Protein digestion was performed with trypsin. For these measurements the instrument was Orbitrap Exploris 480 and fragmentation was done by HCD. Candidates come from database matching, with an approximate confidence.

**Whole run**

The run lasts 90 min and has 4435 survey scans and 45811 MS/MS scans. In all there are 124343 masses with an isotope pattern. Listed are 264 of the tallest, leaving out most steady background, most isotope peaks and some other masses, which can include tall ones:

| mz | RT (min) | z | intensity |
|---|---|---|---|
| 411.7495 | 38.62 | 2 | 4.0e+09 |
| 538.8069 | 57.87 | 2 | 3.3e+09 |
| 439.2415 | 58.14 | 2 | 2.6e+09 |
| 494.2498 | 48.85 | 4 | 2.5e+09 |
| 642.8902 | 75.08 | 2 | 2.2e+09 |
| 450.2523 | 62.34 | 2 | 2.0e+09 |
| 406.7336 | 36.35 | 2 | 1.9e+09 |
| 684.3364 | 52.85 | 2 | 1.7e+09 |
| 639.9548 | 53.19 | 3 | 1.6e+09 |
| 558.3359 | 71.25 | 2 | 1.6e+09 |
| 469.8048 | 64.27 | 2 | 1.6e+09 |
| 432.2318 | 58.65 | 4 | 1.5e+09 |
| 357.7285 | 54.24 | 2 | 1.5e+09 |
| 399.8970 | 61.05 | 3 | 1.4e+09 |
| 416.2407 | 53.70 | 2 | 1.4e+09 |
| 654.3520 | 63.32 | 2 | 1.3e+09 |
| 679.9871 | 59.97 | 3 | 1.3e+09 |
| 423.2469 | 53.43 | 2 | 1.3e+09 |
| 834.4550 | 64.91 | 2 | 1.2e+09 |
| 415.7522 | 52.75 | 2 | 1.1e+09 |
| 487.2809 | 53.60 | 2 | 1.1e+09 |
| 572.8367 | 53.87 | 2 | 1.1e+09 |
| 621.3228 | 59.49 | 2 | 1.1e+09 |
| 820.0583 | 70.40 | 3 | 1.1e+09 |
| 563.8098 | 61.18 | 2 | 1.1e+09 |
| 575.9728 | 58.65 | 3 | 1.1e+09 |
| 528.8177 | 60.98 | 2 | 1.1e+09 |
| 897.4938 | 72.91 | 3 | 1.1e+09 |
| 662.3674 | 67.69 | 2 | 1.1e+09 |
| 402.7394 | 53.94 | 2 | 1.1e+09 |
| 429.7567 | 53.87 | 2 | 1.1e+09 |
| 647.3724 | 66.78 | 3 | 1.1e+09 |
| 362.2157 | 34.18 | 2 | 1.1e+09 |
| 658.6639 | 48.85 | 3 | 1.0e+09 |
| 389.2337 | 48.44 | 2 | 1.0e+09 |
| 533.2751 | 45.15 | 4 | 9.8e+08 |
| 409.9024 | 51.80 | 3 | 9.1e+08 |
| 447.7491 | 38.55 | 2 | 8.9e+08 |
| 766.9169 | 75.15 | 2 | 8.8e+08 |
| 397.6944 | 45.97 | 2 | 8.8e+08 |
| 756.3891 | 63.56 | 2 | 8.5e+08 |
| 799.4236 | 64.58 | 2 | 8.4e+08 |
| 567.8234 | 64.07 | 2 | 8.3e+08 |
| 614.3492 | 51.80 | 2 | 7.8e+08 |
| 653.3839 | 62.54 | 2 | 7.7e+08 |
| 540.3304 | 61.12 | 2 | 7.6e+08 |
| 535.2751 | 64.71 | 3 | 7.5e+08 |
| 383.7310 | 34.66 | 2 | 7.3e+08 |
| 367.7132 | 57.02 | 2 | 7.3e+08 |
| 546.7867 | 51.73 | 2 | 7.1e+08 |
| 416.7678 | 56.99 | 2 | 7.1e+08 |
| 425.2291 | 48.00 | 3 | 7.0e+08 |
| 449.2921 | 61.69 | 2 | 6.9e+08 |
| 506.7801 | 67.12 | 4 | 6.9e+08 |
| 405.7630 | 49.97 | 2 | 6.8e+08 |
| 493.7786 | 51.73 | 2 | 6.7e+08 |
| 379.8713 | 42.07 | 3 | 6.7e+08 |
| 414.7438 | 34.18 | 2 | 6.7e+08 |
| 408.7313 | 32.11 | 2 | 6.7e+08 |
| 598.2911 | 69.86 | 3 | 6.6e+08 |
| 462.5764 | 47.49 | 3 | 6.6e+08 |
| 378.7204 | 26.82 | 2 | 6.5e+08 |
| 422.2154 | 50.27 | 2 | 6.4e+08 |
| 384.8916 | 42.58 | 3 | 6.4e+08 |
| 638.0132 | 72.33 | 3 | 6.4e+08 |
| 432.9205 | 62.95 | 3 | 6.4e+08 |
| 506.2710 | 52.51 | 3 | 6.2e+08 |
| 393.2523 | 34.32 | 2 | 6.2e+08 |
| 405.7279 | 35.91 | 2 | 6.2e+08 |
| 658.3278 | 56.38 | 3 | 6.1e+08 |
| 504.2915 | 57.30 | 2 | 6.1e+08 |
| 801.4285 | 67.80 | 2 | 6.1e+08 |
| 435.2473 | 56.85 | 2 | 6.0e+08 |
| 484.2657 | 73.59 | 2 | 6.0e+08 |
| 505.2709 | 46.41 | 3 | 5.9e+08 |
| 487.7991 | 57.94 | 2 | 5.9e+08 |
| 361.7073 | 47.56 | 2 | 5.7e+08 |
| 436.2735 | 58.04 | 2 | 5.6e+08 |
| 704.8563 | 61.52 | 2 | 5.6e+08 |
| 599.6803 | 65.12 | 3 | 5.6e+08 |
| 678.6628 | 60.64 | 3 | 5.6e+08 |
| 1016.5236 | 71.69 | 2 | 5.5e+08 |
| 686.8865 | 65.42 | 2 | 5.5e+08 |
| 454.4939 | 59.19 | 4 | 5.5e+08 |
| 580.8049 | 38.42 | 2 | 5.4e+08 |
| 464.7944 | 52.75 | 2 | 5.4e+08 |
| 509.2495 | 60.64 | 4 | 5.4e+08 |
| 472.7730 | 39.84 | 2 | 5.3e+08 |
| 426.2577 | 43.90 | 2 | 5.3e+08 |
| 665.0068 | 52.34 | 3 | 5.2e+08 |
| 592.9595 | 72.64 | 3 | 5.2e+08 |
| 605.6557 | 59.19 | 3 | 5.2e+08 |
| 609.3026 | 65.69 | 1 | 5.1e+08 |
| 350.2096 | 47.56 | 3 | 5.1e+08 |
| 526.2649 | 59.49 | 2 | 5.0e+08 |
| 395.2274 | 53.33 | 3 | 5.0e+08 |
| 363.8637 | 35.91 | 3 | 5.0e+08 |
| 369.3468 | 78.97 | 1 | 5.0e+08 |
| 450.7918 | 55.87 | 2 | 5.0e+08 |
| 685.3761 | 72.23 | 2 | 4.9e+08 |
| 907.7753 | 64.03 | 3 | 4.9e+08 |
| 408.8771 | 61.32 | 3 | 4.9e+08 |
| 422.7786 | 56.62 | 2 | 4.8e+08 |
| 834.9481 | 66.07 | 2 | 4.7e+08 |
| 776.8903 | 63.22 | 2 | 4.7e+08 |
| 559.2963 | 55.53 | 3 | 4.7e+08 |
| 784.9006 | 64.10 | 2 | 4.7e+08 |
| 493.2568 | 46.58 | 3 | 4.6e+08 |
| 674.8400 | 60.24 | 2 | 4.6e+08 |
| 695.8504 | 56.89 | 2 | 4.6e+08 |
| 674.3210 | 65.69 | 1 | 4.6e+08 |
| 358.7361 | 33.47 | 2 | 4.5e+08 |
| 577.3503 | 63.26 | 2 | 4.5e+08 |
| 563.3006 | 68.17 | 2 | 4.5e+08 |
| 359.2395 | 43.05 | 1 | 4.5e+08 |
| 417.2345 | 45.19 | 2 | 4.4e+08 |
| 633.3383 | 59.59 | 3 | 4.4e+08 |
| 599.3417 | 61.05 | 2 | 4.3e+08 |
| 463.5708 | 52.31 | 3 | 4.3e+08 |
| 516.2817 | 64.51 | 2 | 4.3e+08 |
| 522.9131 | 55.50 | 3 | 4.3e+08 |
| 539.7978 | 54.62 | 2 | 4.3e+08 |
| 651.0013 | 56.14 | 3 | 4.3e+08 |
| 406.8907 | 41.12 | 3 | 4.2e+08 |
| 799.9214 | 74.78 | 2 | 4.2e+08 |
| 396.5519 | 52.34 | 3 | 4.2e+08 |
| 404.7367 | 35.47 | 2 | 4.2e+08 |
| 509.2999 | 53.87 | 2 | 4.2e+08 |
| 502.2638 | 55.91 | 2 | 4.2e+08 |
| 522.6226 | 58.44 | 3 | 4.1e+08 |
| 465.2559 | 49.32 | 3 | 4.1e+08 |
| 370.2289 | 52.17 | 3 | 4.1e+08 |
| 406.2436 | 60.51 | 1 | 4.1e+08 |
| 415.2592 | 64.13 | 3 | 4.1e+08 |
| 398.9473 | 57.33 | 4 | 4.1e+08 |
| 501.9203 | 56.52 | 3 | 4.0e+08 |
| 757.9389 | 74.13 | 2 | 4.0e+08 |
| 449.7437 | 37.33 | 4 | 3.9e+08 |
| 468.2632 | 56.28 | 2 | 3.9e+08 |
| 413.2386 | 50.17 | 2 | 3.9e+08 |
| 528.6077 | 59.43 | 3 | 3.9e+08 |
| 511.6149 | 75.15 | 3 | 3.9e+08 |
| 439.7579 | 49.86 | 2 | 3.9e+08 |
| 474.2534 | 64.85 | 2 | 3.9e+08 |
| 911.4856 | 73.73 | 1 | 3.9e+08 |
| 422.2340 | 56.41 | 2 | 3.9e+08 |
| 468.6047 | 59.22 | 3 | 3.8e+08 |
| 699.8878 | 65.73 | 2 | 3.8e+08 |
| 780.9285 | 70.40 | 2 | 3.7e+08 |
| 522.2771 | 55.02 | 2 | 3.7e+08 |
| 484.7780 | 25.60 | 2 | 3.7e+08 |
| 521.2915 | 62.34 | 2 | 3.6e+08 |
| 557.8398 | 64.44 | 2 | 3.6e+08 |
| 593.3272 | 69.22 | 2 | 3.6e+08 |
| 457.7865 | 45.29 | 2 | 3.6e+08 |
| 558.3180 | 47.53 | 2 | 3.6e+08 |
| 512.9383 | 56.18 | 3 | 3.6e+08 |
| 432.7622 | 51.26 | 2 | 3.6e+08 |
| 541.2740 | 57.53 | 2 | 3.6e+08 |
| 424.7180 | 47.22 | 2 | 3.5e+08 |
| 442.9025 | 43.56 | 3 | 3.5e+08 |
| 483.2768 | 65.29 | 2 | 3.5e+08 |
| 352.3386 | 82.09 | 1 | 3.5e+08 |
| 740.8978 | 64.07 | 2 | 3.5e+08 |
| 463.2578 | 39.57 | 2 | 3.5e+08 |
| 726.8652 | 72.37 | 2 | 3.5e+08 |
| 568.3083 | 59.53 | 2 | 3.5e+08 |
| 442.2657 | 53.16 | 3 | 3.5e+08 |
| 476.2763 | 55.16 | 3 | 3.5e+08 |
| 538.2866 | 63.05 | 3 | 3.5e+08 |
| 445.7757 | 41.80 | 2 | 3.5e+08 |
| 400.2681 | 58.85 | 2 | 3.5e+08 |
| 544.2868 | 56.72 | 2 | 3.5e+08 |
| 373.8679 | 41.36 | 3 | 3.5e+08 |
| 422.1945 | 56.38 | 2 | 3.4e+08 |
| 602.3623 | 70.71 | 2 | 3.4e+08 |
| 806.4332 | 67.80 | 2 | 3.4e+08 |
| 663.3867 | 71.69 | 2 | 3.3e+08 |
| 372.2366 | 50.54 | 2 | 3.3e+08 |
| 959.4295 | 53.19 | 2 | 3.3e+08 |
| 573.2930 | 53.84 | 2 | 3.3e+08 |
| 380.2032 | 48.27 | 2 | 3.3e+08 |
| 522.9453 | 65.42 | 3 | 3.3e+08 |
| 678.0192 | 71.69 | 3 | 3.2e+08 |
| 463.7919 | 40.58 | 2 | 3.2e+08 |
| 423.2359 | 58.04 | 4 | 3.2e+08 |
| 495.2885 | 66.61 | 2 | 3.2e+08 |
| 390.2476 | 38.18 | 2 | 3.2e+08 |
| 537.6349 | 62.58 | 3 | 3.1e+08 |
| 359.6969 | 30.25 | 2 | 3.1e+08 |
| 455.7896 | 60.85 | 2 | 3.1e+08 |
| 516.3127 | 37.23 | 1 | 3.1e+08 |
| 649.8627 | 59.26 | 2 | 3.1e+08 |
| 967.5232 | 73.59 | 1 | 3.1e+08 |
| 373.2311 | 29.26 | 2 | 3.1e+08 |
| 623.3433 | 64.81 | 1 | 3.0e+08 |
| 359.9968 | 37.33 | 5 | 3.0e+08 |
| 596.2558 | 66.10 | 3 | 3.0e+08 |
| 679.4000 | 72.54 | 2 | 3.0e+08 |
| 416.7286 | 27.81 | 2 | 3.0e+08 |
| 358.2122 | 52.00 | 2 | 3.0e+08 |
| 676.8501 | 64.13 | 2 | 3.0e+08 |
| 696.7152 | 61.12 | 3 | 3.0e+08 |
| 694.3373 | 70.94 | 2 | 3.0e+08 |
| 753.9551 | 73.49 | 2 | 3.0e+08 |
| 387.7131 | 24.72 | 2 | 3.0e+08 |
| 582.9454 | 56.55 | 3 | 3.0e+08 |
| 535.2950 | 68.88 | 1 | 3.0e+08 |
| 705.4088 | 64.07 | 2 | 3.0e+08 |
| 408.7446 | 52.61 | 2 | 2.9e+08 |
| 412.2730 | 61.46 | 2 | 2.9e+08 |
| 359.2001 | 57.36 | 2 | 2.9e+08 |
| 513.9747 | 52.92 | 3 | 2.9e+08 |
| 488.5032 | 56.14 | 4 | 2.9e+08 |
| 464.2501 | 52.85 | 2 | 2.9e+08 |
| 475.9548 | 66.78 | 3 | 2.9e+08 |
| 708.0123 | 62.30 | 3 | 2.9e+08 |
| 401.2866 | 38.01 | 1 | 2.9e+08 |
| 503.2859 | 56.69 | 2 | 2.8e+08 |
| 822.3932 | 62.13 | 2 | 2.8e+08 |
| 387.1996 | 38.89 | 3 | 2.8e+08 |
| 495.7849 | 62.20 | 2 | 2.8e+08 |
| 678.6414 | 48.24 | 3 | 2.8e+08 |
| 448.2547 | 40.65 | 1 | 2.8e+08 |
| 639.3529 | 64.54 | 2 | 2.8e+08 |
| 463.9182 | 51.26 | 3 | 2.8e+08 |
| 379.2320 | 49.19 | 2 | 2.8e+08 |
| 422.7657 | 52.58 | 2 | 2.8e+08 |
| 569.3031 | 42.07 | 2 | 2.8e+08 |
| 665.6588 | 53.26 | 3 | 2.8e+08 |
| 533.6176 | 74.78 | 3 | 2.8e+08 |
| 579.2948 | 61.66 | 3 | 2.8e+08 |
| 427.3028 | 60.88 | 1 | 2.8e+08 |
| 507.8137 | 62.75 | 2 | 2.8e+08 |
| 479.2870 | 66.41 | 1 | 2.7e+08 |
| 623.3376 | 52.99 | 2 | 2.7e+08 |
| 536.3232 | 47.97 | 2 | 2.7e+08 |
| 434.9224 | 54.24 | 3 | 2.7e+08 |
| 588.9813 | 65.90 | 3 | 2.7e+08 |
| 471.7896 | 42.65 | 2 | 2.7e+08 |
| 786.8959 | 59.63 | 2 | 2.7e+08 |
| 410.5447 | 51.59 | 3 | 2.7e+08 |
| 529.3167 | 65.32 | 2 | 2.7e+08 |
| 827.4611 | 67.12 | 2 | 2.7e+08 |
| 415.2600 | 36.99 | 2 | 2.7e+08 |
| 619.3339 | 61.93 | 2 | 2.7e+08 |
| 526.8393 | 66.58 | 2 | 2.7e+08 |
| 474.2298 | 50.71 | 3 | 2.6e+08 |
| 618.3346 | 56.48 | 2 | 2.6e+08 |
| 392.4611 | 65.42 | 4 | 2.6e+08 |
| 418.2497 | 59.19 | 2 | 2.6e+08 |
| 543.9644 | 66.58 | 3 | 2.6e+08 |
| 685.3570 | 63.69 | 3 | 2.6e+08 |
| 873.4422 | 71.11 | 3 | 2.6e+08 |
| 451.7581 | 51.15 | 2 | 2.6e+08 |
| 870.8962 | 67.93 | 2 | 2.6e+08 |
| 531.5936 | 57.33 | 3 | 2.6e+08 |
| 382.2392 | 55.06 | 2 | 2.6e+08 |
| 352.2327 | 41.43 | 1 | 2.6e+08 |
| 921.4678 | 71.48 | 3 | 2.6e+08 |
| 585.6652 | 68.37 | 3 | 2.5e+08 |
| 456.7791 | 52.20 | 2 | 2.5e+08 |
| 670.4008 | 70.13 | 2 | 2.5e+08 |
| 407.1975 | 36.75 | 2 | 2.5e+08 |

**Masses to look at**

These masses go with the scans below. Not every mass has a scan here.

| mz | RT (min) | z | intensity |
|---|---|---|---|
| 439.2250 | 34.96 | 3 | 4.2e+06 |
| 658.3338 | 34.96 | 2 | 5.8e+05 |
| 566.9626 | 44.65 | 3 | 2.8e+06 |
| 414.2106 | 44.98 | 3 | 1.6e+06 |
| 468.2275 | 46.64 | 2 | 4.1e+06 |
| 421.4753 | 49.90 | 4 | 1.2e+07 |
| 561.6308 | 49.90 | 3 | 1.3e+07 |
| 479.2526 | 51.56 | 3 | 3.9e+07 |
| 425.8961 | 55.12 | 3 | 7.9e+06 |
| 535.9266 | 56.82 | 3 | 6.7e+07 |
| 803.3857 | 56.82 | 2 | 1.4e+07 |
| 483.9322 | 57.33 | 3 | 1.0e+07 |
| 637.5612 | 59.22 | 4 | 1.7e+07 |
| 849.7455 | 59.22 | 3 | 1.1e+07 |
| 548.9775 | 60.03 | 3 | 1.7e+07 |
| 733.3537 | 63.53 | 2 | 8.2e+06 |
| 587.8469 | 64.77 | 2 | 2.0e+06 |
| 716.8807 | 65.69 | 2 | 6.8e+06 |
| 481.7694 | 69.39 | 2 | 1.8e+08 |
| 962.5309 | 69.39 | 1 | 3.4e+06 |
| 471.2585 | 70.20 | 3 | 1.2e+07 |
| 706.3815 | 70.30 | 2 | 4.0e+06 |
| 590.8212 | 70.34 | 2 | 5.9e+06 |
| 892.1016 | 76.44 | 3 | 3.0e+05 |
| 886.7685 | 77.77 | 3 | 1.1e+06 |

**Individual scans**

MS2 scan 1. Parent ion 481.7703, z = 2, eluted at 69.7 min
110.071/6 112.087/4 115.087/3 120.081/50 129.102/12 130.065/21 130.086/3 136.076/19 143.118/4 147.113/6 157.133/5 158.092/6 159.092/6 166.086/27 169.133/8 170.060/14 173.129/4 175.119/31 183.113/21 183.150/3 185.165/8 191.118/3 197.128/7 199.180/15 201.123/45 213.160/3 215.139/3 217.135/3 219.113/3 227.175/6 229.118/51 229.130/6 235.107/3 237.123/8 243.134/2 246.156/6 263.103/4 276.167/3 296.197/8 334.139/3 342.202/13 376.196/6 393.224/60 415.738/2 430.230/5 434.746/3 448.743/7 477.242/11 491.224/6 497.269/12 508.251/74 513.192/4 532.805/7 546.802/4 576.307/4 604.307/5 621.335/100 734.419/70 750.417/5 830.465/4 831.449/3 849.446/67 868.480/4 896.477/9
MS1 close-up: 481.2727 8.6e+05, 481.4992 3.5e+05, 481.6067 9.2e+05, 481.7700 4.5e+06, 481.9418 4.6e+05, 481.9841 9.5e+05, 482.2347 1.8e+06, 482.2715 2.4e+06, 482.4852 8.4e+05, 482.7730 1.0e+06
Sequence: LDILDFAR
Posterior probability: 0.99
Peak annotations: 112.09 is immonium R-NH3; 120.08 is immonium F; 158.09 is y_1-NH3; 175.12 is y_1; 191.12 is int. FA-CO; 199.18 is int. IL-CO; 201.12 is a_2; 219.11 is int. FA; 227.18 is int. IL; 229.12 is b_2; 229.13 is y_2-NH3; 235.11 is int. DF-CO; 246.16 is y_2; 263.10 is int. DF; 334.14 is int. DFA; 342.20 is b_3; 376.20 is y_3-NH3; 393.22 is y_3; 491.22 is y_4-NH3; 508.25 is y_4; 604.31 is y_5-NH3; 621.34 is y_5; 734.42 is y_6; 849.45 is y_7

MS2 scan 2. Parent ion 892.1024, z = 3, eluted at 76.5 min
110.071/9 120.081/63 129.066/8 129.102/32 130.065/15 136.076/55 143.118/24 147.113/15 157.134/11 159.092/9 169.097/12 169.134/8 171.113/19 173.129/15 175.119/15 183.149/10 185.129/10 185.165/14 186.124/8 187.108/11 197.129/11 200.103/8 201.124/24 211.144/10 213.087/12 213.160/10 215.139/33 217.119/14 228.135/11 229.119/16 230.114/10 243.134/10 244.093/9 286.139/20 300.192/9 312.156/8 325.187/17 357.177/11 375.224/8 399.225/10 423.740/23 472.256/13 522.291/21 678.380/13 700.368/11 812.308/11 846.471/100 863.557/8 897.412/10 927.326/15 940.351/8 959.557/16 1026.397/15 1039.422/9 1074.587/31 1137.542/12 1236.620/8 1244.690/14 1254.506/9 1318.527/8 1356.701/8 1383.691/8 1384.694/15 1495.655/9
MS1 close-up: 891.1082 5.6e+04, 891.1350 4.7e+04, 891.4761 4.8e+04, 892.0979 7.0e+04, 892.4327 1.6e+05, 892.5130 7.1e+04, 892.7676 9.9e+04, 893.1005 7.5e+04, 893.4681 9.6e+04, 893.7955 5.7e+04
Sequence: GMM[+15.9949]EAAGFEVYDLGIDIPAGVFVEK
Posterior probability: 0.55
Runners-up: GM[+15.9949]MEAAGFEVYDLGIDIPAGVFVEK (confidence 0.35)
The peaks do not settle the modification site.
Peak annotations (top candidate): 120.08 is immonium F; 129.10 is y_1-H2O; 136.08 is immonium Y; 147.11 is y_1; 200.10 is int. AAG; 228.14 is int. AGV; 286.14 is int. DLG; 325.19 is int. PAGV; 375.22 is y_3; 399.23 is int. DLGI; 423.74 is y_8++; 472.26 is int. PAGVF; 522.29 is y_4; 678.38 is y_6; 846.47 is y_8; 940.35 is b_9; 959.56 is y_9; 1039.42 is b_10; 1074.59 is y_10; 1244.69 is y_12

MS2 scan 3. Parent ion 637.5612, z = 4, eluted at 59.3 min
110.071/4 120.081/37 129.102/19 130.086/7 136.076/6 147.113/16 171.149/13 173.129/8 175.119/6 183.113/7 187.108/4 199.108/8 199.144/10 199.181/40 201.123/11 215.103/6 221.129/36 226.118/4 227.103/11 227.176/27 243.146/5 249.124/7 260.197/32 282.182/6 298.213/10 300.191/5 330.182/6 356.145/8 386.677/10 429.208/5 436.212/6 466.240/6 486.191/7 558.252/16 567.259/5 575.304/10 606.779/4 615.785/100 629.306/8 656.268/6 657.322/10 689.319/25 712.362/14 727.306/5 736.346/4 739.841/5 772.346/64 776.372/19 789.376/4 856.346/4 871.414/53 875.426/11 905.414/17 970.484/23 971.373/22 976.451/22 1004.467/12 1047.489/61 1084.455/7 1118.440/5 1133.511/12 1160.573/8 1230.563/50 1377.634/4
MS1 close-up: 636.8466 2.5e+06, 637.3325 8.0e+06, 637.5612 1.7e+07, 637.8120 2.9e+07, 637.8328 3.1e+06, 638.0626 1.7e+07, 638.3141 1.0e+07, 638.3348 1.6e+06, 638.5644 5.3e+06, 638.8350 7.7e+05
Sequence: NKGEEVDVVVTFPEEYHAEDLK
Posterior probability: 0.99
Peak annotations: 110.07 is immonium H; 120.08 is immonium F; 129.10 is y_1-H2O; 130.09 is y_1-NH3; 136.08 is immonium Y; 147.11 is y_1; 171.15 is int. VV-CO; 173.13 is int. VT-CO; 183.11 is int. VT-H2O; 187.11 is int. VD-CO; 199.11 is int. PE-CO; 199.14 is int. VV; 201.12 is int. VT; 215.10 is int. VD; 221.13 is int. TF-CO; 226.12 is b_2-NH3; 227.10 is int. PE; 243.15 is b_2; 249.12 is int. TF; 260.20 is y_2; 282.18 is int. VVT-H2O; 300.19 is int. VVT; 356.15 is int. PEE; 386.68 is b_7++; 429.21 is b_4; 436.21 is b_8++; 558.25 is b_5; 567.26 is y_9++; 575.30 is y_5; 606.78 is y_10-H2O++; 615.79 is y_10++; 656.27 is int. PEEYH; 657.32 is b_6; 689.32 is y_11++; 712.36 is y_6; 727.31 is int. PEEYHA; 739.84 is y_12++; 772.35 is b_7; 789.38 is y_13++; 871.41 is b_8; 875.43 is y_7; 970.48 is b_9; 1004.47 is y_8; 1133.51 is y_9; 1230.56 is y_10; 1377.63 is y_11
Probable co-eluting peptide: ILAAEFYYQR (2+, m/z 637.33): 175.12 is y_1; 227.18 is b_2; 298.21 is b_3; 466.24 is y_3; 629.31 is y_4; 776.37 is y_5; 905.41 is y_6; 976.45 is y_7; 1047.49 is y_8; 1160.57 is y_9

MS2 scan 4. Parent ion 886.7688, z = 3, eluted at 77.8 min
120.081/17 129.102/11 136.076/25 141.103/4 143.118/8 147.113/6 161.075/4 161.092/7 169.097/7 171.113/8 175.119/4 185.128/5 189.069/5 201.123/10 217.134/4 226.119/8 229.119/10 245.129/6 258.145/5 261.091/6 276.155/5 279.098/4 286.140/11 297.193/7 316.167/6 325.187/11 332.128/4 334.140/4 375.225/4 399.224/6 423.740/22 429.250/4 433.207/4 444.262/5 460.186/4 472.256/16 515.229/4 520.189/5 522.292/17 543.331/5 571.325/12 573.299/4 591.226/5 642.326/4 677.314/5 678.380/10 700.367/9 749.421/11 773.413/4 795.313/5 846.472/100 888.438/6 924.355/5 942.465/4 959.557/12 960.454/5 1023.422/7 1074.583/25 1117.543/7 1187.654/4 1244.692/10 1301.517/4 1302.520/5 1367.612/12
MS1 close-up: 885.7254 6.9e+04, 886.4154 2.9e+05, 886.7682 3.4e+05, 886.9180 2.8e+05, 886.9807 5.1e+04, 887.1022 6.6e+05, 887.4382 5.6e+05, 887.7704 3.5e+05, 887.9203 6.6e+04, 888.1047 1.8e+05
Sequence: GMMEAAGFEVYDLGIDIPAGVFVEK
Posterior probability: 0.99
Peak annotations: 120.08 is immonium F; 129.10 is y_1-H2O; 136.08 is immonium Y; 141.10 is int. PA-CO; 143.12 is int. LG-CO; 147.11 is y_1; 161.08 is a_2; 169.10 is int. PA; 171.11 is int. LG; 189.07 is b_2; 201.12 is int. EV-CO; 226.12 is int. PAG; 229.12 is int. EV; 258.15 is y_2-H2O; 261.09 is int. ME; 276.16 is y_2; 279.10 is int. YD; 286.14 is int. DLG; 325.19 is int. PAGV; 332.13 is int. MEA; 334.14 is int. GFE; 375.23 is y_3; 399.22 is int. DLGI; 423.74 is y_8++; 433.21 is int. GFEV; 472.26 is int. PAGVF; 520.19 is b_5; 522.29 is y_4; 571.33 is int. PAGVFV; 591.23 is b_6; 678.38 is y_6; 749.42 is y_7; 795.31 is b_8; 846.47 is y_8; 924.36 is b_9; 959.56 is y_9; 1023.42 is b_10; 1074.58 is y_10; 1244.69 is y_12; 1301.52 is b_12; 1302.52 is b_12 M+1

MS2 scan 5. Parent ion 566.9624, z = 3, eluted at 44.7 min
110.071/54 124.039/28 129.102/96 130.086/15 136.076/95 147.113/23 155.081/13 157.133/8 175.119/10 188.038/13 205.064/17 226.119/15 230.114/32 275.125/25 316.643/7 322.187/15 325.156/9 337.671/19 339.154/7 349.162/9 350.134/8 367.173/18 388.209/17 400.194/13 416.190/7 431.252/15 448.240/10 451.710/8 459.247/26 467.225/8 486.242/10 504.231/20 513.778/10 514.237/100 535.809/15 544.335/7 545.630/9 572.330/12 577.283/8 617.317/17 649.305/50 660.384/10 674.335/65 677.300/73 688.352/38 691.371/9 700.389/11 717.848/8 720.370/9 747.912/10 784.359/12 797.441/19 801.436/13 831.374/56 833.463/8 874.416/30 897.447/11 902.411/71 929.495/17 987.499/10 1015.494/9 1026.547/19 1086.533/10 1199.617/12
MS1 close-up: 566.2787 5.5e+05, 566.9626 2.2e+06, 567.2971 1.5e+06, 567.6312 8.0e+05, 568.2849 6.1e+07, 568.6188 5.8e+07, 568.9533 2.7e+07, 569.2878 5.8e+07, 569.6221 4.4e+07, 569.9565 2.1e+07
Sequence: GM[+15.9949]IDHTLLKPEATEK
Posterior probability: 0.99
Peak annotations: 110.07 is immonium H; 129.10 is y_1-H2O; 130.09 is y_1-NH3; 147.11 is y_1; 205.06 is b_2; 337.67 is y_6++; 448.24 is y_4; 545.63 is precursor-CH4SO+++; 577.28 is y_5; 617.32 is b_11-H2O++; 674.34 is y_6; 691.37 is y_12++; 720.37 is b_7-CH4SO; 747.91 is y_13++; 784.36 is b_7; 897.45 is b_8

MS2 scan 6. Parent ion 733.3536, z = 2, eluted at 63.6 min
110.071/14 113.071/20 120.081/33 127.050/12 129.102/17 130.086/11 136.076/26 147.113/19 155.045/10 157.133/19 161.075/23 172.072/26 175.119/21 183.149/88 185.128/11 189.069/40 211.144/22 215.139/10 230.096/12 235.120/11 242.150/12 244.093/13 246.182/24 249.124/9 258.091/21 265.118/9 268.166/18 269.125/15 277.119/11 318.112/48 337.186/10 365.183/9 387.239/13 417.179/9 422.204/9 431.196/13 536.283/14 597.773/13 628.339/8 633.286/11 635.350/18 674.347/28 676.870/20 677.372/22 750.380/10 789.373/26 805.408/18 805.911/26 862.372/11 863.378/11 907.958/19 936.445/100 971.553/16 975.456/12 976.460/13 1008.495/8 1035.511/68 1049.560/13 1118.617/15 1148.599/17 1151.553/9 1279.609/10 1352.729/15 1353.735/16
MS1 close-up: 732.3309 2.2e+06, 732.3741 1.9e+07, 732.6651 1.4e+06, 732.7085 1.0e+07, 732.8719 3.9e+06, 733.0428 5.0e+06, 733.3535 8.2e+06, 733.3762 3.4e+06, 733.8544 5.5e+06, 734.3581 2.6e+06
Sequence: GMEIVFDEEQLR
Posterior probability: 0.99
Peak annotations: 120.08 is immonium F; 161.08 is a_2; 175.12 is y_1; 189.07 is b_2; 318.11 is b_3; 431.20 is b_4; 674.35 is y_5; 789.37 is y_6; 936.45 is y_7; 1035.51 is y_8; 1148.60 is y_9
Probable co-eluting peptide: GNPIGFPC[+57.0215]PHFAQINEAVVK (3+, m/z 732.37): 147.11 is y_1; 172.07 is b_2; 246.18 is y_2; 269.13 is b_3; 971.55 is y_9; 1118.62 is y_10; 1352.73 is y_12

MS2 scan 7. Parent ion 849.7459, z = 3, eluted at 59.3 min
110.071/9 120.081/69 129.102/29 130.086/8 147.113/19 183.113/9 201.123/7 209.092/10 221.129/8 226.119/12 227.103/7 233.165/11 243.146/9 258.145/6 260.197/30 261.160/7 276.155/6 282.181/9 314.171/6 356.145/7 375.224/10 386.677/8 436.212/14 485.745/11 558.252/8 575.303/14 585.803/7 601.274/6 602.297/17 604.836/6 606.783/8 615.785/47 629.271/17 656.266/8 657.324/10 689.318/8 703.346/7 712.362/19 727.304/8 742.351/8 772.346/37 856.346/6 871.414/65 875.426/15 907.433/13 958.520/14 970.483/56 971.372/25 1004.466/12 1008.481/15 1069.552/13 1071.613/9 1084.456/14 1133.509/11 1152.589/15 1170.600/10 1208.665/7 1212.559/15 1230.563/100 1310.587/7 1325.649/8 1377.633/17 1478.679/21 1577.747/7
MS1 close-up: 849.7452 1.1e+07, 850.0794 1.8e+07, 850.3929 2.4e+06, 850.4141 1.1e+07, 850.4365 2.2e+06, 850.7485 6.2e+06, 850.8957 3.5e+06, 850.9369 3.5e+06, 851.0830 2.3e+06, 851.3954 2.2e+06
The same neutral mass as scan 3, in a different charge state and at about the same time. The peaks in common include that scan's y_6, y_7, y_8, y_9, y_10, y_10++, y_11 and y_11++.
Sequence: NKGEEVDVVVTFPEEYHAEDLK
Posterior probability: 0.99
Peak annotations: 110.07 is immonium H; 120.08 is immonium F; 129.10 is y_1-H2O; 130.09 is y_1-NH3; 147.11 is y_1; 183.11 is int. VT-H2O; 201.12 is int. VT; 209.09 is int. PE-H2O; 226.12 is b_2-NH3; 227.10 is int. PE; 243.15 is b_2; 260.20 is y_2; 314.17 is int. VDV; 356.15 is int. PEE; 375.22 is y_3; 386.68 is b_7++; 436.21 is b_8++; 485.75 is b_9++; 558.25 is b_5; 575.30 is y_5; 585.80 is b_11++; 606.78 is y_10-H2O++; 615.79 is y_10++; 656.27 is int. PEEYH; 657.32 is b_6; 689.32 is y_11++; 712.36 is y_6; 727.30 is int. PEEYHA; 772.35 is b_7; 871.41 is b_8; 875.43 is y_7; 970.48 is b_9; 1004.47 is y_8; 1069.55 is b_10; 1133.51 is y_9; 1152.59 is b_11-H2O; 1170.60 is b_11; 1212.56 is y_10-H2O; 1230.56 is y_10; 1377.63 is y_11; 1478.68 is y_12; 1577.75 is y_13

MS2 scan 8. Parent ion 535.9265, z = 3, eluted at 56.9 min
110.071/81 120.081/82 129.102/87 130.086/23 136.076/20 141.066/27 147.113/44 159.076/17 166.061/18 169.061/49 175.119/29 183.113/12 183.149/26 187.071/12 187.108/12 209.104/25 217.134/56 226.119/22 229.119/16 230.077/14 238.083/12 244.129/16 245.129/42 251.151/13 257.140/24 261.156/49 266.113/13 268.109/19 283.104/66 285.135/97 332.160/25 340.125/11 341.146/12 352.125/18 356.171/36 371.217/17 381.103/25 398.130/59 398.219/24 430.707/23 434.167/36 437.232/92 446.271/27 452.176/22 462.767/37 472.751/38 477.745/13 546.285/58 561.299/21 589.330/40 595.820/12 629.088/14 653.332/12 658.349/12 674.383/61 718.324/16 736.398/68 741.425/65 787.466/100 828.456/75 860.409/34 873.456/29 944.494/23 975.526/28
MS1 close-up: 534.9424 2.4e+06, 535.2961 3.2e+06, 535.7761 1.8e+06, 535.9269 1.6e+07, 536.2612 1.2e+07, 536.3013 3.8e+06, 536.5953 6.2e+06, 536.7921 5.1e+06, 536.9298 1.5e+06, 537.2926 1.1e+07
Sequence: EGNDVFAHFSQINK
Posterior probability: 0.99
Peak annotations: 110.07 is immonium H; 120.08 is immonium F; 129.10 is y_1-H2O; 130.09 is y_1-NH3; 147.11 is y_1; 159.08 is a_2; 169.06 is b_2-H2O; 187.07 is b_2; 244.13 is y_2-NH3; 261.16 is y_2; 283.10 is b_3-H2O; 356.17 is int. FAH; 398.13 is b_4-H2O; 437.23 is y_7++; 472.75 is y_8++; 546.29 is y_9++; 589.33 is y_5; 595.82 is y_10++; 653.33 is y_11++; 736.40 is y_6; 873.46 is y_7; 944.49 is y_8

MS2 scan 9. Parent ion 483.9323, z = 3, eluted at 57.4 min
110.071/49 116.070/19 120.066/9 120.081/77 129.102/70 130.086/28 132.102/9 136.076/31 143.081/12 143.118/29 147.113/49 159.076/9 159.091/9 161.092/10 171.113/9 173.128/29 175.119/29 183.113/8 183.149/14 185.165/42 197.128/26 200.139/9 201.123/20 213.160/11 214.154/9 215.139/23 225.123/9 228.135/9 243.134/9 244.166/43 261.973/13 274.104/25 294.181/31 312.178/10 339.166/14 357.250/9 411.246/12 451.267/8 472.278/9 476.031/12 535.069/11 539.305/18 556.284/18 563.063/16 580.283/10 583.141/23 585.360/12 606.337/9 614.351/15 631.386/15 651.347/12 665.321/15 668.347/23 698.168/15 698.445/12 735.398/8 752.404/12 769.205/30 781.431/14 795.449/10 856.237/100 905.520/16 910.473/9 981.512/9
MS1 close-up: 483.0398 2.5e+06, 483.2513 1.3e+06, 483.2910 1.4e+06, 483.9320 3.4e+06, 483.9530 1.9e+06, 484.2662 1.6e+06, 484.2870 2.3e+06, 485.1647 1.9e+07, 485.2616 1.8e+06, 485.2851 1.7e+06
Sequence: QLNLAELEQVHR
Posterior probability: 0.99
Peak annotations: 110.07 is immonium H; 175.12 is y_1; 214.15 is a_2; 225.12 is b_2-NH3; 312.18 is y_2; 339.17 is b_3-NH3; 411.25 is y_3; 451.27 is b_4-H2O; 539.31 is y_4; 651.35 is b_6-H2O; 668.35 is y_5; 781.43 is y_6; 910.47 is y_7; 981.51 is y_8

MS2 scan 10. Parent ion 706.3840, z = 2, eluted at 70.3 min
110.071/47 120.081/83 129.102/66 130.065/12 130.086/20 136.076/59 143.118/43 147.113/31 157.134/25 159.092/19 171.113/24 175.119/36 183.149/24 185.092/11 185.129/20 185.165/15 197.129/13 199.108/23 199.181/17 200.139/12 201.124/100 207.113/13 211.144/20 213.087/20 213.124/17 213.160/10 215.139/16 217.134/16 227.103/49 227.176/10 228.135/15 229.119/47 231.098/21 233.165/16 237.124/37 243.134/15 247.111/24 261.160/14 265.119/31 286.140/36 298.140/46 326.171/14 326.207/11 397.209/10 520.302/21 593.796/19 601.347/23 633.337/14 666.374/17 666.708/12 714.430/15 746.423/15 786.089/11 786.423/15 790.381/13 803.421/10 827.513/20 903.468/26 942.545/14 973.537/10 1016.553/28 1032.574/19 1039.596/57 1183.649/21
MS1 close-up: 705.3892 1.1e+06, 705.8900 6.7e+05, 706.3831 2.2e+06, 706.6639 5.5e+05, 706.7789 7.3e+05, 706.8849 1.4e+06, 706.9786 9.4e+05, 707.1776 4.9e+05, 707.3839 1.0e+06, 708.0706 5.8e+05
Sequence: DLGSPDLLGHLFK
Posterior probability: 0.99
Peak annotations: 110.07 is immonium H; 120.08 is immonium F; 129.10 is y_1-H2O; 130.09 is y_1-NH3; 147.11 is y_1; 201.12 is a_2; 229.12 is b_2; 286.14 is b_3; 326.17 is int. PDL; 520.30 is y_9++; 601.35 is y_5; 633.34 is b_12++; 714.43 is y_6; 827.51 is y_7; 942.55 is y_8; 1039.60 is y_9; 1183.65 is y_11

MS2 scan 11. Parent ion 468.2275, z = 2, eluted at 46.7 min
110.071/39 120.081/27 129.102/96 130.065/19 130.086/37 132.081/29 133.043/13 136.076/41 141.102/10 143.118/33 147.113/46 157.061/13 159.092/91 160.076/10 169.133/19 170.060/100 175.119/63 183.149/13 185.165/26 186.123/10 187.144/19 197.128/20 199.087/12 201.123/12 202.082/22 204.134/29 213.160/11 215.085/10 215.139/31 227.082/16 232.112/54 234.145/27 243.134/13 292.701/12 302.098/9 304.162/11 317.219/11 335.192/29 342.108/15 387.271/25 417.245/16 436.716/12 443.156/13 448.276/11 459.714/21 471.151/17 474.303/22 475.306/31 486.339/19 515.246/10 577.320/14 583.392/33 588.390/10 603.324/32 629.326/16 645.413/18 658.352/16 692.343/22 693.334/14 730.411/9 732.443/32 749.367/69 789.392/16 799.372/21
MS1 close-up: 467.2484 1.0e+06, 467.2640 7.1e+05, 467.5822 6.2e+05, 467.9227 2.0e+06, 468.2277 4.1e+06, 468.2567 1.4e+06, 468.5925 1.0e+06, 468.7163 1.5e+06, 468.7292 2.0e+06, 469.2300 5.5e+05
Sequence: WGDELTSK
Posterior probability: 0.99
Peak annotations: 129.10 is y_1-H2O; 130.09 is y_1-NH3; 147.11 is y_1; 159.09 is immonium W; 234.15 is y_2; 302.10 is int. GDE; 335.19 is y_3; 448.28 is y_4; 459.71 is precursor-NH3++; 577.32 is y_5; 692.34 is y_6; 749.37 is y_7

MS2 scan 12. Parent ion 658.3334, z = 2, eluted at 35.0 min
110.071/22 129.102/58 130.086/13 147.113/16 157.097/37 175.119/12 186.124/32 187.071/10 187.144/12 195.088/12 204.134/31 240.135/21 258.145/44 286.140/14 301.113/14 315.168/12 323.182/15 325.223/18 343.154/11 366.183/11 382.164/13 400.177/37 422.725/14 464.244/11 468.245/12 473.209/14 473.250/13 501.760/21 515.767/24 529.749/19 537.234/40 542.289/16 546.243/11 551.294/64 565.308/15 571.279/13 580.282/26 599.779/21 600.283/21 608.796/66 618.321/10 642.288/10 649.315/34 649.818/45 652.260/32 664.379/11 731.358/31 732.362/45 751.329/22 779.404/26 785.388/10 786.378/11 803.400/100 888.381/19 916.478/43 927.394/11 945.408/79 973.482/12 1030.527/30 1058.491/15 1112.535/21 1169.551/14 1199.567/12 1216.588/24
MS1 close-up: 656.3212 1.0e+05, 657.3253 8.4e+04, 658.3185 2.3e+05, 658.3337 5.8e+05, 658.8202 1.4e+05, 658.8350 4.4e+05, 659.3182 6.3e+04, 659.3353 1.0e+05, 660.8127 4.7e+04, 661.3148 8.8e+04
Sequence: VGENLANREEGK
Posterior probability: 0.99
Peak annotations: 129.10 is a_2; 130.09 is y_1-NH3; 147.11 is y_1; 157.10 is b_2; 186.12 is y_2-H2O; 187.07 is int. GE; 204.13 is y_2; 258.15 is a_3; 286.14 is b_3; 301.11 is int. GEN; 315.17 is y_3-H2O; 400.18 is b_4; 515.77 is y_9++; 571.28 is y_10-H2O++; 580.28 is y_10++; 600.28 is y_11-NH3++; 608.80 is y_11++; 618.32 is y_5; 649.82 is precursor-NH3++; 732.36 is y_6; 785.39 is y_7-H2O; 786.38 is y_7-NH3; 803.40 is y_7; 916.48 is y_8; 1030.53 is y_9; 1112.54 is b_10; 1169.55 is b_11; 1199.57 is y_11-NH3; 1216.59 is y_11

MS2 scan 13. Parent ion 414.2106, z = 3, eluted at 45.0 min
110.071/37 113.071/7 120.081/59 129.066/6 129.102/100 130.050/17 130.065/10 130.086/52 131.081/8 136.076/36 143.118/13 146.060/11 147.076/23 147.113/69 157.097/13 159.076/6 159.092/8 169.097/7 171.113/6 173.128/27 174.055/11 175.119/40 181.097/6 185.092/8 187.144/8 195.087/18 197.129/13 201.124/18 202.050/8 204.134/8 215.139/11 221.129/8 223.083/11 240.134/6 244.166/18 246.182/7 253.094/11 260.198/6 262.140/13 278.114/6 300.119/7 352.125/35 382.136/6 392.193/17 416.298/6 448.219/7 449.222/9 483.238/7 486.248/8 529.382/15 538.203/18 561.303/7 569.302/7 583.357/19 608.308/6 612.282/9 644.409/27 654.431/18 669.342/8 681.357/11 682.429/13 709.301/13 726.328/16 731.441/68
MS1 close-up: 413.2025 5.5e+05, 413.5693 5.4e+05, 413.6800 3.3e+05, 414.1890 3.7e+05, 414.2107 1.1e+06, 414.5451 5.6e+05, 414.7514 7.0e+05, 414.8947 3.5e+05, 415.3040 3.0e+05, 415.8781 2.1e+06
Sequence: GTVEGDLHDIGK
Posterior probability: 0.40
Runners-up: GTVEGDIHDIGK (confidence 0.15)
The I/L forms fit the peaks equally well.
Peak annotations (top candidate): 110.07 is immonium H; 129.10 is y_1-H2O; 130.09 is y_1-NH3; 131.08 is a_2; 147.11 is y_1; 159.08 is b_2; 204.13 is y_2; 240.13 is b_3-H2O; 483.24 is y_9-H2O++; 569.30 is y_5

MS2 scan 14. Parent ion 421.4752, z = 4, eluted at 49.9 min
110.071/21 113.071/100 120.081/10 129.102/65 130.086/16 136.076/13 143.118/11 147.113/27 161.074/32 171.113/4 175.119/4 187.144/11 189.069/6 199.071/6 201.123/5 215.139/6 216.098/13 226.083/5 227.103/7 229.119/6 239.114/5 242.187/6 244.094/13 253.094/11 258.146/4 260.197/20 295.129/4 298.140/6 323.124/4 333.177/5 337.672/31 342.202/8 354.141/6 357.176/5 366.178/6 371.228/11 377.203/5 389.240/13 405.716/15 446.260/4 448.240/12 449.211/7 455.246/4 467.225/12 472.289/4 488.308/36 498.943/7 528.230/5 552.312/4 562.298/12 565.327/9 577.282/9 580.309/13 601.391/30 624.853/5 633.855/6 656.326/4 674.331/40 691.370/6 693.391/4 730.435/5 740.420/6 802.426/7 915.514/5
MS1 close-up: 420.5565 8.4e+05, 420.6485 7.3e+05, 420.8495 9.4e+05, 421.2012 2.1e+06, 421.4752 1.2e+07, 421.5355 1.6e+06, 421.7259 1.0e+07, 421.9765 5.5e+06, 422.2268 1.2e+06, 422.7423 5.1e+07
Compared with scan 5, this peptide measures about 15.99 Da lighter. Recurring here: that scan's y_1, y_4, y_5, y_6, y_6++ and y_12++. Moved by the same mass: that scan's b_2 to 189.07.
Sequence: GMIDHTLLKPEATEK
Posterior probability: 0.99
Peak annotations: 110.07 is immonium H; 129.10 is y_1-H2O; 130.09 is y_1-NH3; 147.11 is y_1; 161.07 is a_2; 189.07 is b_2; 258.15 is y_2-H2O; 298.14 is int. PEA; 337.67 is y_6++; 354.14 is int. DHT; 366.18 is int. IDH; 377.20 is y_3; 448.24 is y_4; 467.23 is int. IDHT; 498.94 is y_13+++; 528.23 is int. PEATE; 565.33 is y_10++; 577.28 is y_5; 624.85 is y_11-H2O++; 633.86 is y_11++; 656.33 is y_6-H2O; 674.33 is y_6; 691.37 is y_12++; 802.43 is y_7; 915.51 is y_8

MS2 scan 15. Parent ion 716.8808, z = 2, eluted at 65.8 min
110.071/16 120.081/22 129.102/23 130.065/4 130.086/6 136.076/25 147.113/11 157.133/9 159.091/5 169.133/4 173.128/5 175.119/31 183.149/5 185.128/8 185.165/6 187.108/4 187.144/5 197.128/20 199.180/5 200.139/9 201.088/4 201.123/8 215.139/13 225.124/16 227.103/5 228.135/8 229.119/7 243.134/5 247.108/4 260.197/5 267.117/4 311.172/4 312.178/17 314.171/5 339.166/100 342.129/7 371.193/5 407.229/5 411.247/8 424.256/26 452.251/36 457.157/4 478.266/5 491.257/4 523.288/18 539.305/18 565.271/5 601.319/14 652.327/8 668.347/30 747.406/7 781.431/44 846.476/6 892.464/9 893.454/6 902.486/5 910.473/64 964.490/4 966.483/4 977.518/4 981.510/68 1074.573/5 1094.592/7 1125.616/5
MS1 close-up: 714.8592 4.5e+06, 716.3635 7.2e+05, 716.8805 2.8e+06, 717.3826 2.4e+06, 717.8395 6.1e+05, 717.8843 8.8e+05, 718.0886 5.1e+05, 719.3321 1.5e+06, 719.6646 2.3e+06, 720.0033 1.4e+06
Relative to scan 9, the neutral mass is about 17.03 Da lighter. Shared peaks include scan 9's y_1, y_2, y_3, y_4, y_5, y_6, y_7 and y_8.
Sequence: [-17.0265]-QLNLAELEQVHR
Posterior probability: 0.99
Peak annotations: 110.07 is immonium H; 157.13 is int. LA-CO; 175.12 is y_1; 185.13 is int. LA; 197.13 is a_2; 200.14 is int. LN-CO; 201.09 is int. AE; 215.14 is int. EL-CO; 225.12 is b_2; 228.14 is int. LN; 243.13 is int. EL; 311.17 is a_3; 312.18 is y_2; 314.17 is int. LAE; 339.17 is b_3; 371.19 is int. LEQ; 411.25 is y_3; 424.26 is a_4; 452.25 is b_4; 491.26 is y_8++; 523.29 is b_5; 539.31 is y_4; 652.33 is b_6; 668.35 is y_5; 747.41 is b_7-H2O; 781.43 is y_6; 892.46 is y_7-H2O; 893.45 is y_7-NH3; 910.47 is y_7; 964.49 is y_8-NH3; 981.51 is y_8; 1094.59 is y_9

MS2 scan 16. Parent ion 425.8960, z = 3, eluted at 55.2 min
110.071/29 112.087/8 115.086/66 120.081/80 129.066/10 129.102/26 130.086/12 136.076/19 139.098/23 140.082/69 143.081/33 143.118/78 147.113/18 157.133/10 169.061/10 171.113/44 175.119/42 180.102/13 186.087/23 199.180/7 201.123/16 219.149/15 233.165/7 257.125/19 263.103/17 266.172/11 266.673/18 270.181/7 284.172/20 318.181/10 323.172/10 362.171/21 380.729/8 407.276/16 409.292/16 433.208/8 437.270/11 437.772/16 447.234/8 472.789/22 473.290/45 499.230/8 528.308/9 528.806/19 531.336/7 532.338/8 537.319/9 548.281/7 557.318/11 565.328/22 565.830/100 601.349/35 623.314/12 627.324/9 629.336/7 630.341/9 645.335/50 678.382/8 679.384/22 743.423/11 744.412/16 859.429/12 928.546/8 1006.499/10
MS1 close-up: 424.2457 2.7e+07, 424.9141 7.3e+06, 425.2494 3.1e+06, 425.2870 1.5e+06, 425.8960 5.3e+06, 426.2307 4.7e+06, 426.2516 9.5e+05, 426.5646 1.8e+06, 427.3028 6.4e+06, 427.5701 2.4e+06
Sequence: VAVFDVPTYHK
Posterior probability: 0.99
Peak annotations: 110.07 is immonium H; 120.08 is immonium F; 129.10 is y_1-H2O; 130.09 is y_1-NH3; 136.08 is immonium Y; 143.12 is a_2; 147.11 is y_1; 171.11 is b_2; 270.18 is b_3; 284.17 is y_2; 318.18 is int. AVF; 323.17 is y_5++; 362.17 is int. VFD; 433.21 is int. AVFD; 447.23 is y_3; 499.23 is int. PTYH; 548.28 is y_4; 627.32 is y_5-H2O; 645.34 is y_5; 859.43 is y_7; 1006.50 is y_8

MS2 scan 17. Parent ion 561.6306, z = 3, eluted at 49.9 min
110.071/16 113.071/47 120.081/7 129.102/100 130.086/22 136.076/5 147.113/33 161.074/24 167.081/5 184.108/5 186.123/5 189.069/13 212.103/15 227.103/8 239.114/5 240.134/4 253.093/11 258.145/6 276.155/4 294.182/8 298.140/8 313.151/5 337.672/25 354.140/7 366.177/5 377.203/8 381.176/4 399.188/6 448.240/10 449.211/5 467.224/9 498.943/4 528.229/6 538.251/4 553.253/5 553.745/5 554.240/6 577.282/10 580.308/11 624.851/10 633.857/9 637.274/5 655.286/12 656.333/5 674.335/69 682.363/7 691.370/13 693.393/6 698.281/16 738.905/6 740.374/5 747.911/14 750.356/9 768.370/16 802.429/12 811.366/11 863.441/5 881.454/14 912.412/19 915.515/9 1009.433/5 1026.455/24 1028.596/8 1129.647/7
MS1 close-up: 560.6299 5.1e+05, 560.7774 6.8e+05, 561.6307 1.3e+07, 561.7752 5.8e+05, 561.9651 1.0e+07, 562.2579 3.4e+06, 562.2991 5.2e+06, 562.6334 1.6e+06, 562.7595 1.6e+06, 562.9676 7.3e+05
The same neutral mass as scan 14, in a different charge state and at about the same time. The peaks in common include scan 14's y_5, y_6, y_6++, y_7, y_8, y_11++, y_12++ and y_13+++.
Sequence: GMIDHTLLKPEATEK
Posterior probability: 0.99
Peak annotations: 110.07 is immonium H; 129.10 is y_1-H2O; 130.09 is y_1-NH3; 147.11 is y_1; 161.07 is a_2; 189.07 is b_2; 227.10 is int. PE; 239.11 is int. HT; 253.09 is int. DH; 258.15 is y_2-H2O; 276.16 is y_2; 298.14 is int. PEA; 337.67 is y_6++; 354.14 is int. DHT; 366.18 is int. IDH; 377.20 is y_3; 399.19 is int. PEAT; 448.24 is y_4; 467.22 is int. IDHT; 498.94 is y_13+++; 528.23 is int. PEATE; 554.24 is b_5; 577.28 is y_5; 624.85 is y_11-H2O++; 633.86 is y_11++; 637.27 is b_6-H2O; 655.29 is b_6; 674.34 is y_6; 682.36 is y_12-H2O++; 691.37 is y_12++; 738.91 is y_13-H2O++; 740.37 is a_7; 747.91 is y_13++; 750.36 is b_7-H2O; 768.37 is b_7; 802.43 is y_7; 863.44 is b_8-H2O; 881.45 is b_8; 915.52 is y_8; 1028.60 is y_9; 1129.65 is y_10

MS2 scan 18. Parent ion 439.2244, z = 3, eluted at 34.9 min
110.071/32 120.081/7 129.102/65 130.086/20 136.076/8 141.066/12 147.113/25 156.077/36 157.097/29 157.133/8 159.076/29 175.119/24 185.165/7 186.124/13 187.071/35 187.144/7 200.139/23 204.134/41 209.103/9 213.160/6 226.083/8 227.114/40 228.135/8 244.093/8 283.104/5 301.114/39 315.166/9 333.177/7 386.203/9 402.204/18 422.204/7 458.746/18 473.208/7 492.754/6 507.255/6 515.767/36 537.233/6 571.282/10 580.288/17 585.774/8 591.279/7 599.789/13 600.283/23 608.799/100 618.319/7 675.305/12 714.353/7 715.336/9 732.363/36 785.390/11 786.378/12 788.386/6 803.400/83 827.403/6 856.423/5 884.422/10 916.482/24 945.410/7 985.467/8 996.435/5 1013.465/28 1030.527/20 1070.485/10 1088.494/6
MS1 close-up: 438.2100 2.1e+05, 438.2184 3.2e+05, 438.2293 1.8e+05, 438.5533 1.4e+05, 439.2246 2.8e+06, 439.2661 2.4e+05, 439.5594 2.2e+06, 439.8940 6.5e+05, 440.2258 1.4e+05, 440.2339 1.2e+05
Same neutral mass as scan 12, at another charge and at about the same time. Recurring here: scan 12's y_5, y_6, y_7, y_8, y_9, y_9++, y_10++ and y_11++.
Sequence: VGENLANREEGK
Posterior probability: 0.99
Peak annotations: 129.10 is a_2; 130.09 is y_1-NH3; 147.11 is y_1; 157.10 is b_2; 159.08 is int. GE-CO; 186.12 is y_2-H2O; 187.07 is int. GE; 200.14 is int. NL-CO; 204.13 is y_2; 226.08 is int. EN-H2O; 228.14 is int. NL; 244.09 is int. EN; 283.10 is int. GEN-H2O; 301.11 is int. GEN; 315.17 is y_3-H2O; 333.18 is y_3; 402.20 is y_7++; 458.75 is y_8++; 507.26 is y_9-NH3++; 515.77 is y_9++; 571.28 is y_10-H2O++; 580.29 is y_10++; 599.79 is y_11-H2O++; 600.28 is y_11-NH3++; 608.80 is y_11++; 618.32 is y_5; 714.35 is y_6-H2O; 715.34 is y_6-NH3; 732.36 is y_6; 785.39 is y_7-H2O; 786.38 is y_7-NH3; 803.40 is y_7; 916.48 is y_8; 1030.53 is y_9

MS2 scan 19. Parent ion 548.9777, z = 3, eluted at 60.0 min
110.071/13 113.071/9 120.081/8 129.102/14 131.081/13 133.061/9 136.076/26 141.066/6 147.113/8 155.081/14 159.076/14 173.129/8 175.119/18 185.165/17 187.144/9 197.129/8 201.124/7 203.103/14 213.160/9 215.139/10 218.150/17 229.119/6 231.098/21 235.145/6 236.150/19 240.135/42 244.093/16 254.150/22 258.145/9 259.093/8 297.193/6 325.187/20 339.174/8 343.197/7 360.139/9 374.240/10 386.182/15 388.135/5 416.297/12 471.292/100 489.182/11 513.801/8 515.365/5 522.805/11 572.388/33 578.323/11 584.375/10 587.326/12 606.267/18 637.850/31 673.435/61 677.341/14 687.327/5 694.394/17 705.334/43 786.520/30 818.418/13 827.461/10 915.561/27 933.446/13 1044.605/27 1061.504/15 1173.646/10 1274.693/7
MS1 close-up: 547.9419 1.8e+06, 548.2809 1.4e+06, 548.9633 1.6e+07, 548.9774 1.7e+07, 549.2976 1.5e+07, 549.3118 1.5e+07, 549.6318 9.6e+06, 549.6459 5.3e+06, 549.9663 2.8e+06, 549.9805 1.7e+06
Sequence: GTVLTEEEITGVLKR
Posterior probability: 0.99
Peak annotations: 131.08 is a_2; 141.07 is b_2-H2O; 159.08 is b_2; 175.12 is y_1; 240.14 is b_3-H2O; 258.15 is b_3; 360.14 is int. TEE; 388.14 is int. EEE; 416.30 is y_3; 489.18 is int. TEEE; 513.80 is y_9-H2O++; 515.37 is y_4; 522.81 is y_9++; 572.39 is y_5; 578.32 is y_10-H2O++; 587.33 is y_10++; 637.85 is y_11++; 673.44 is y_6; 694.39 is y_12++; 786.52 is y_7; 915.56 is y_8; 1044.61 is y_9; 1173.65 is y_10; 1274.69 is y_11

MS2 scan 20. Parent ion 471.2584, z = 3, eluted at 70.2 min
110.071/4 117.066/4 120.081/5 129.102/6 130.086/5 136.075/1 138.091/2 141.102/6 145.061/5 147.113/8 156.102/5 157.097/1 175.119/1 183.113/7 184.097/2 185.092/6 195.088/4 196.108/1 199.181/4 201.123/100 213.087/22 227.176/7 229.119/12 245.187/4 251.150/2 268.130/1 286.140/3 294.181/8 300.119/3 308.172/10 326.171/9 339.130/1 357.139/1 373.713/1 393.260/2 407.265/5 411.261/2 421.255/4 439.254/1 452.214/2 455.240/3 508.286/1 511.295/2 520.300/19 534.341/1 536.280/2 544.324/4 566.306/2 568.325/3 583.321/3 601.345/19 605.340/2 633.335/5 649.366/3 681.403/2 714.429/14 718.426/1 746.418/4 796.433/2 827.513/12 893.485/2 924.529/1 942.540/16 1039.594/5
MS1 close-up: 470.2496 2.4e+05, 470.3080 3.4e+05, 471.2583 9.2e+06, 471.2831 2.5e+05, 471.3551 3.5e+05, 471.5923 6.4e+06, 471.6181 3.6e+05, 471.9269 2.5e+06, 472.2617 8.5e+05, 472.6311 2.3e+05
Same neutral mass as scan 10, at another charge and at about the same time. The peaks in common include that scan's b_12++, y_1, y_5, y_6, y_7, y_8, y_9 and y_9++.
Sequence: DLGSPDLLGHLFK
Posterior probability: 0.99
Peak annotations: 110.07 is immonium H; 117.07 is int. GS-CO; 120.08 is immonium F; 129.10 is y_1-H2O; 130.09 is y_1-NH3; 145.06 is int. GS; 147.11 is y_1; 157.10 is int. SP-CO; 185.09 is int. SP; 195.09 is int. GH; 199.18 is int. LL-CO; 201.12 is a_2; 213.09 is int. PD; 227.18 is int. LL; 229.12 is b_2; 251.15 is int. HL; 268.13 is b_3-H2O; 286.14 is b_3; 294.18 is y_2; 300.12 is int. SPD; 308.17 is int. LGH; 326.17 is int. PDL; 357.14 is int. GSPD; 407.27 is y_3; 421.26 is int. LLGH; 439.25 is int. PDLL; 452.21 is b_5-H2O; 455.24 is int. GHLF; 511.30 is y_9-H2O++; 520.30 is y_9++; 544.32 is y_4; 583.32 is y_11-H2O++; 601.35 is y_5; 633.34 is b_12++; 714.43 is y_6; 827.51 is y_7; 924.53 is y_8-H2O; 942.54 is y_8; 1039.59 is y_9

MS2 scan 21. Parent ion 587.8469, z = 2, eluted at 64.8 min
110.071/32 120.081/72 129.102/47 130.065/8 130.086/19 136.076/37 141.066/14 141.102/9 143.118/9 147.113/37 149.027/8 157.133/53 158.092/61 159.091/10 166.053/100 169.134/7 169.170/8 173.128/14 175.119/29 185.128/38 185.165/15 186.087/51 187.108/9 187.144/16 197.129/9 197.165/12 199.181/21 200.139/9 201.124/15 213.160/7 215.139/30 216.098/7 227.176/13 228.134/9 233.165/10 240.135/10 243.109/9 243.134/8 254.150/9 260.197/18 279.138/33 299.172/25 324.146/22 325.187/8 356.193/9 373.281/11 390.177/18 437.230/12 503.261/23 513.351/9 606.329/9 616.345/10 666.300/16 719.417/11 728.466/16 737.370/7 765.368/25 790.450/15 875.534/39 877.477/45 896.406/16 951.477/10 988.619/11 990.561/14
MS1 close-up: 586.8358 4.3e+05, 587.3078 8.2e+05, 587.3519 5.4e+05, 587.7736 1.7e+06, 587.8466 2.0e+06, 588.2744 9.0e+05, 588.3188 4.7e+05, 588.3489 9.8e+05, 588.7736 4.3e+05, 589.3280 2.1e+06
Sequence: ALISAINTMIK
Posterior probability: 0.99
Peak annotations: 129.10 is y_1-H2O; 130.09 is y_1-NH3; 147.11 is y_1; 157.13 is a_2; 185.13 is b_2; 260.20 is y_2; 606.33 is y_5; 719.42 is y_6; 790.45 is y_7; 877.48 is y_8; 990.56 is y_9

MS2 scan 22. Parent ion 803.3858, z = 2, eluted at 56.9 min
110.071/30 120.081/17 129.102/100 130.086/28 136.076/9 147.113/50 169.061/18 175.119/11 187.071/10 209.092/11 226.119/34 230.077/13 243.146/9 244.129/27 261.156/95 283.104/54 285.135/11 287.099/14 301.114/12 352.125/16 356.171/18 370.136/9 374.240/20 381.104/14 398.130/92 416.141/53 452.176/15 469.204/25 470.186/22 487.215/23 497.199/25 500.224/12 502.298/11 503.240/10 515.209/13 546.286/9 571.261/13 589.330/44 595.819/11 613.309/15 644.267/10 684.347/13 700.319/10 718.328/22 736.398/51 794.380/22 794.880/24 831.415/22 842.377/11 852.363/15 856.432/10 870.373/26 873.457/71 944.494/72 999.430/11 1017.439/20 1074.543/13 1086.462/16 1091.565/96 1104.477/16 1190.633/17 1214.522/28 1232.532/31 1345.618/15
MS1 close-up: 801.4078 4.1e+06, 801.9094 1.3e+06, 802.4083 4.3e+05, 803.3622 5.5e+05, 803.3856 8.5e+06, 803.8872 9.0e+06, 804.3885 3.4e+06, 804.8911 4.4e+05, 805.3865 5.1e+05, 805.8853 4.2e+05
Same neutral mass as scan 8, at another charge and at about the same time. Shared peaks include scan 8's y_1, y_2, y_5, y_6, y_7, y_8, y_9++ and y_10++.
Sequence: EGNDVFAHFSQINK
Posterior probability: 0.99
Peak annotations: 110.07 is immonium H; 120.08 is immonium F; 129.10 is y_1-H2O; 130.09 is y_1-NH3; 147.11 is y_1; 169.06 is b_2-H2O; 187.07 is b_2; 230.08 is int. ND; 243.15 is y_2-H2O; 244.13 is y_2-NH3; 261.16 is y_2; 283.10 is b_3-H2O; 285.14 is int. HF; 287.10 is int. GND; 301.11 is b_3; 356.17 is int. FAH; 374.24 is y_3; 398.13 is b_4-H2O; 416.14 is b_4; 487.22 is a_5; 497.20 is b_5-H2O; 500.22 is b_9-H2O++; 502.30 is y_4; 503.24 is int. FAHF; 515.21 is b_5; 546.29 is y_9++; 589.33 is y_5; 595.82 is y_10++; 644.27 is b_6-H2O; 736.40 is y_6; 794.38 is precursor-H2O++; 794.88 is precursor-NH3++; 842.38 is a_8; 852.36 is b_8-H2O; 856.43 is y_7-NH3; 870.37 is b_8; 873.46 is y_7; 944.49 is y_8; 999.43 is b_9-H2O; 1017.44 is b_9; 1074.54 is y_9-NH3; 1086.46 is b_10-H2O; 1091.57 is y_9; 1104.48 is b_10; 1190.63 is y_10; 1214.52 is b_11-H2O; 1232.53 is b_11; 1345.62 is b_12

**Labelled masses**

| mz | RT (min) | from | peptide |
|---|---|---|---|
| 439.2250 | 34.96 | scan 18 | VGENLANREEGK |
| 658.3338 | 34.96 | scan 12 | VGENLANREEGK |
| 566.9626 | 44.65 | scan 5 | GM[+15.9949]IDHTLLKPEATEK |
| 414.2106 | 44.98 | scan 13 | GTVEGDLHDIGK (only a guess) |
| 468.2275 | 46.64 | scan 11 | WGDELTSK |
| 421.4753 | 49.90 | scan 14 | GMIDHTLLKPEATEK |
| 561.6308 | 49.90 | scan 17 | GMIDHTLLKPEATEK |
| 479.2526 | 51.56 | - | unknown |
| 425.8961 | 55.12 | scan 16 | VAVFDVPTYHK |
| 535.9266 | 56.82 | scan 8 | EGNDVFAHFSQINK |
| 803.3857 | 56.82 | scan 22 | EGNDVFAHFSQINK |
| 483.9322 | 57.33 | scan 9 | QLNLAELEQVHR |
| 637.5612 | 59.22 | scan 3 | NKGEEVDVVVTFPEEYHAEDLK |
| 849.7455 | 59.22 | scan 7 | NKGEEVDVVVTFPEEYHAEDLK |
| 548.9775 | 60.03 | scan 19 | GTVLTEEEITGVLKR |
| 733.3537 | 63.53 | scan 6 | GMEIVFDEEQLR |
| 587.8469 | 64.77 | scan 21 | ALISAINTMIK |
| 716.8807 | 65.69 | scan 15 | [-17.0265]-QLNLAELEQVHR |
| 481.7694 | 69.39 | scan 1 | LDILDFAR |
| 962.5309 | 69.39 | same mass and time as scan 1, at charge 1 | LDILDFAR |
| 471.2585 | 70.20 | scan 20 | DLGSPDLLGHLFK |
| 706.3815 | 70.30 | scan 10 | DLGSPDLLGHLFK |
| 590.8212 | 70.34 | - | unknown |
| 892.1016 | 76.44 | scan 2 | GMM[+15.9949]EAAGFEVYDLGIDIPAGVFVEK (site uncertain) |
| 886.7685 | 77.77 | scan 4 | GMMEAAGFEVYDLGIDIPAGVFVEK |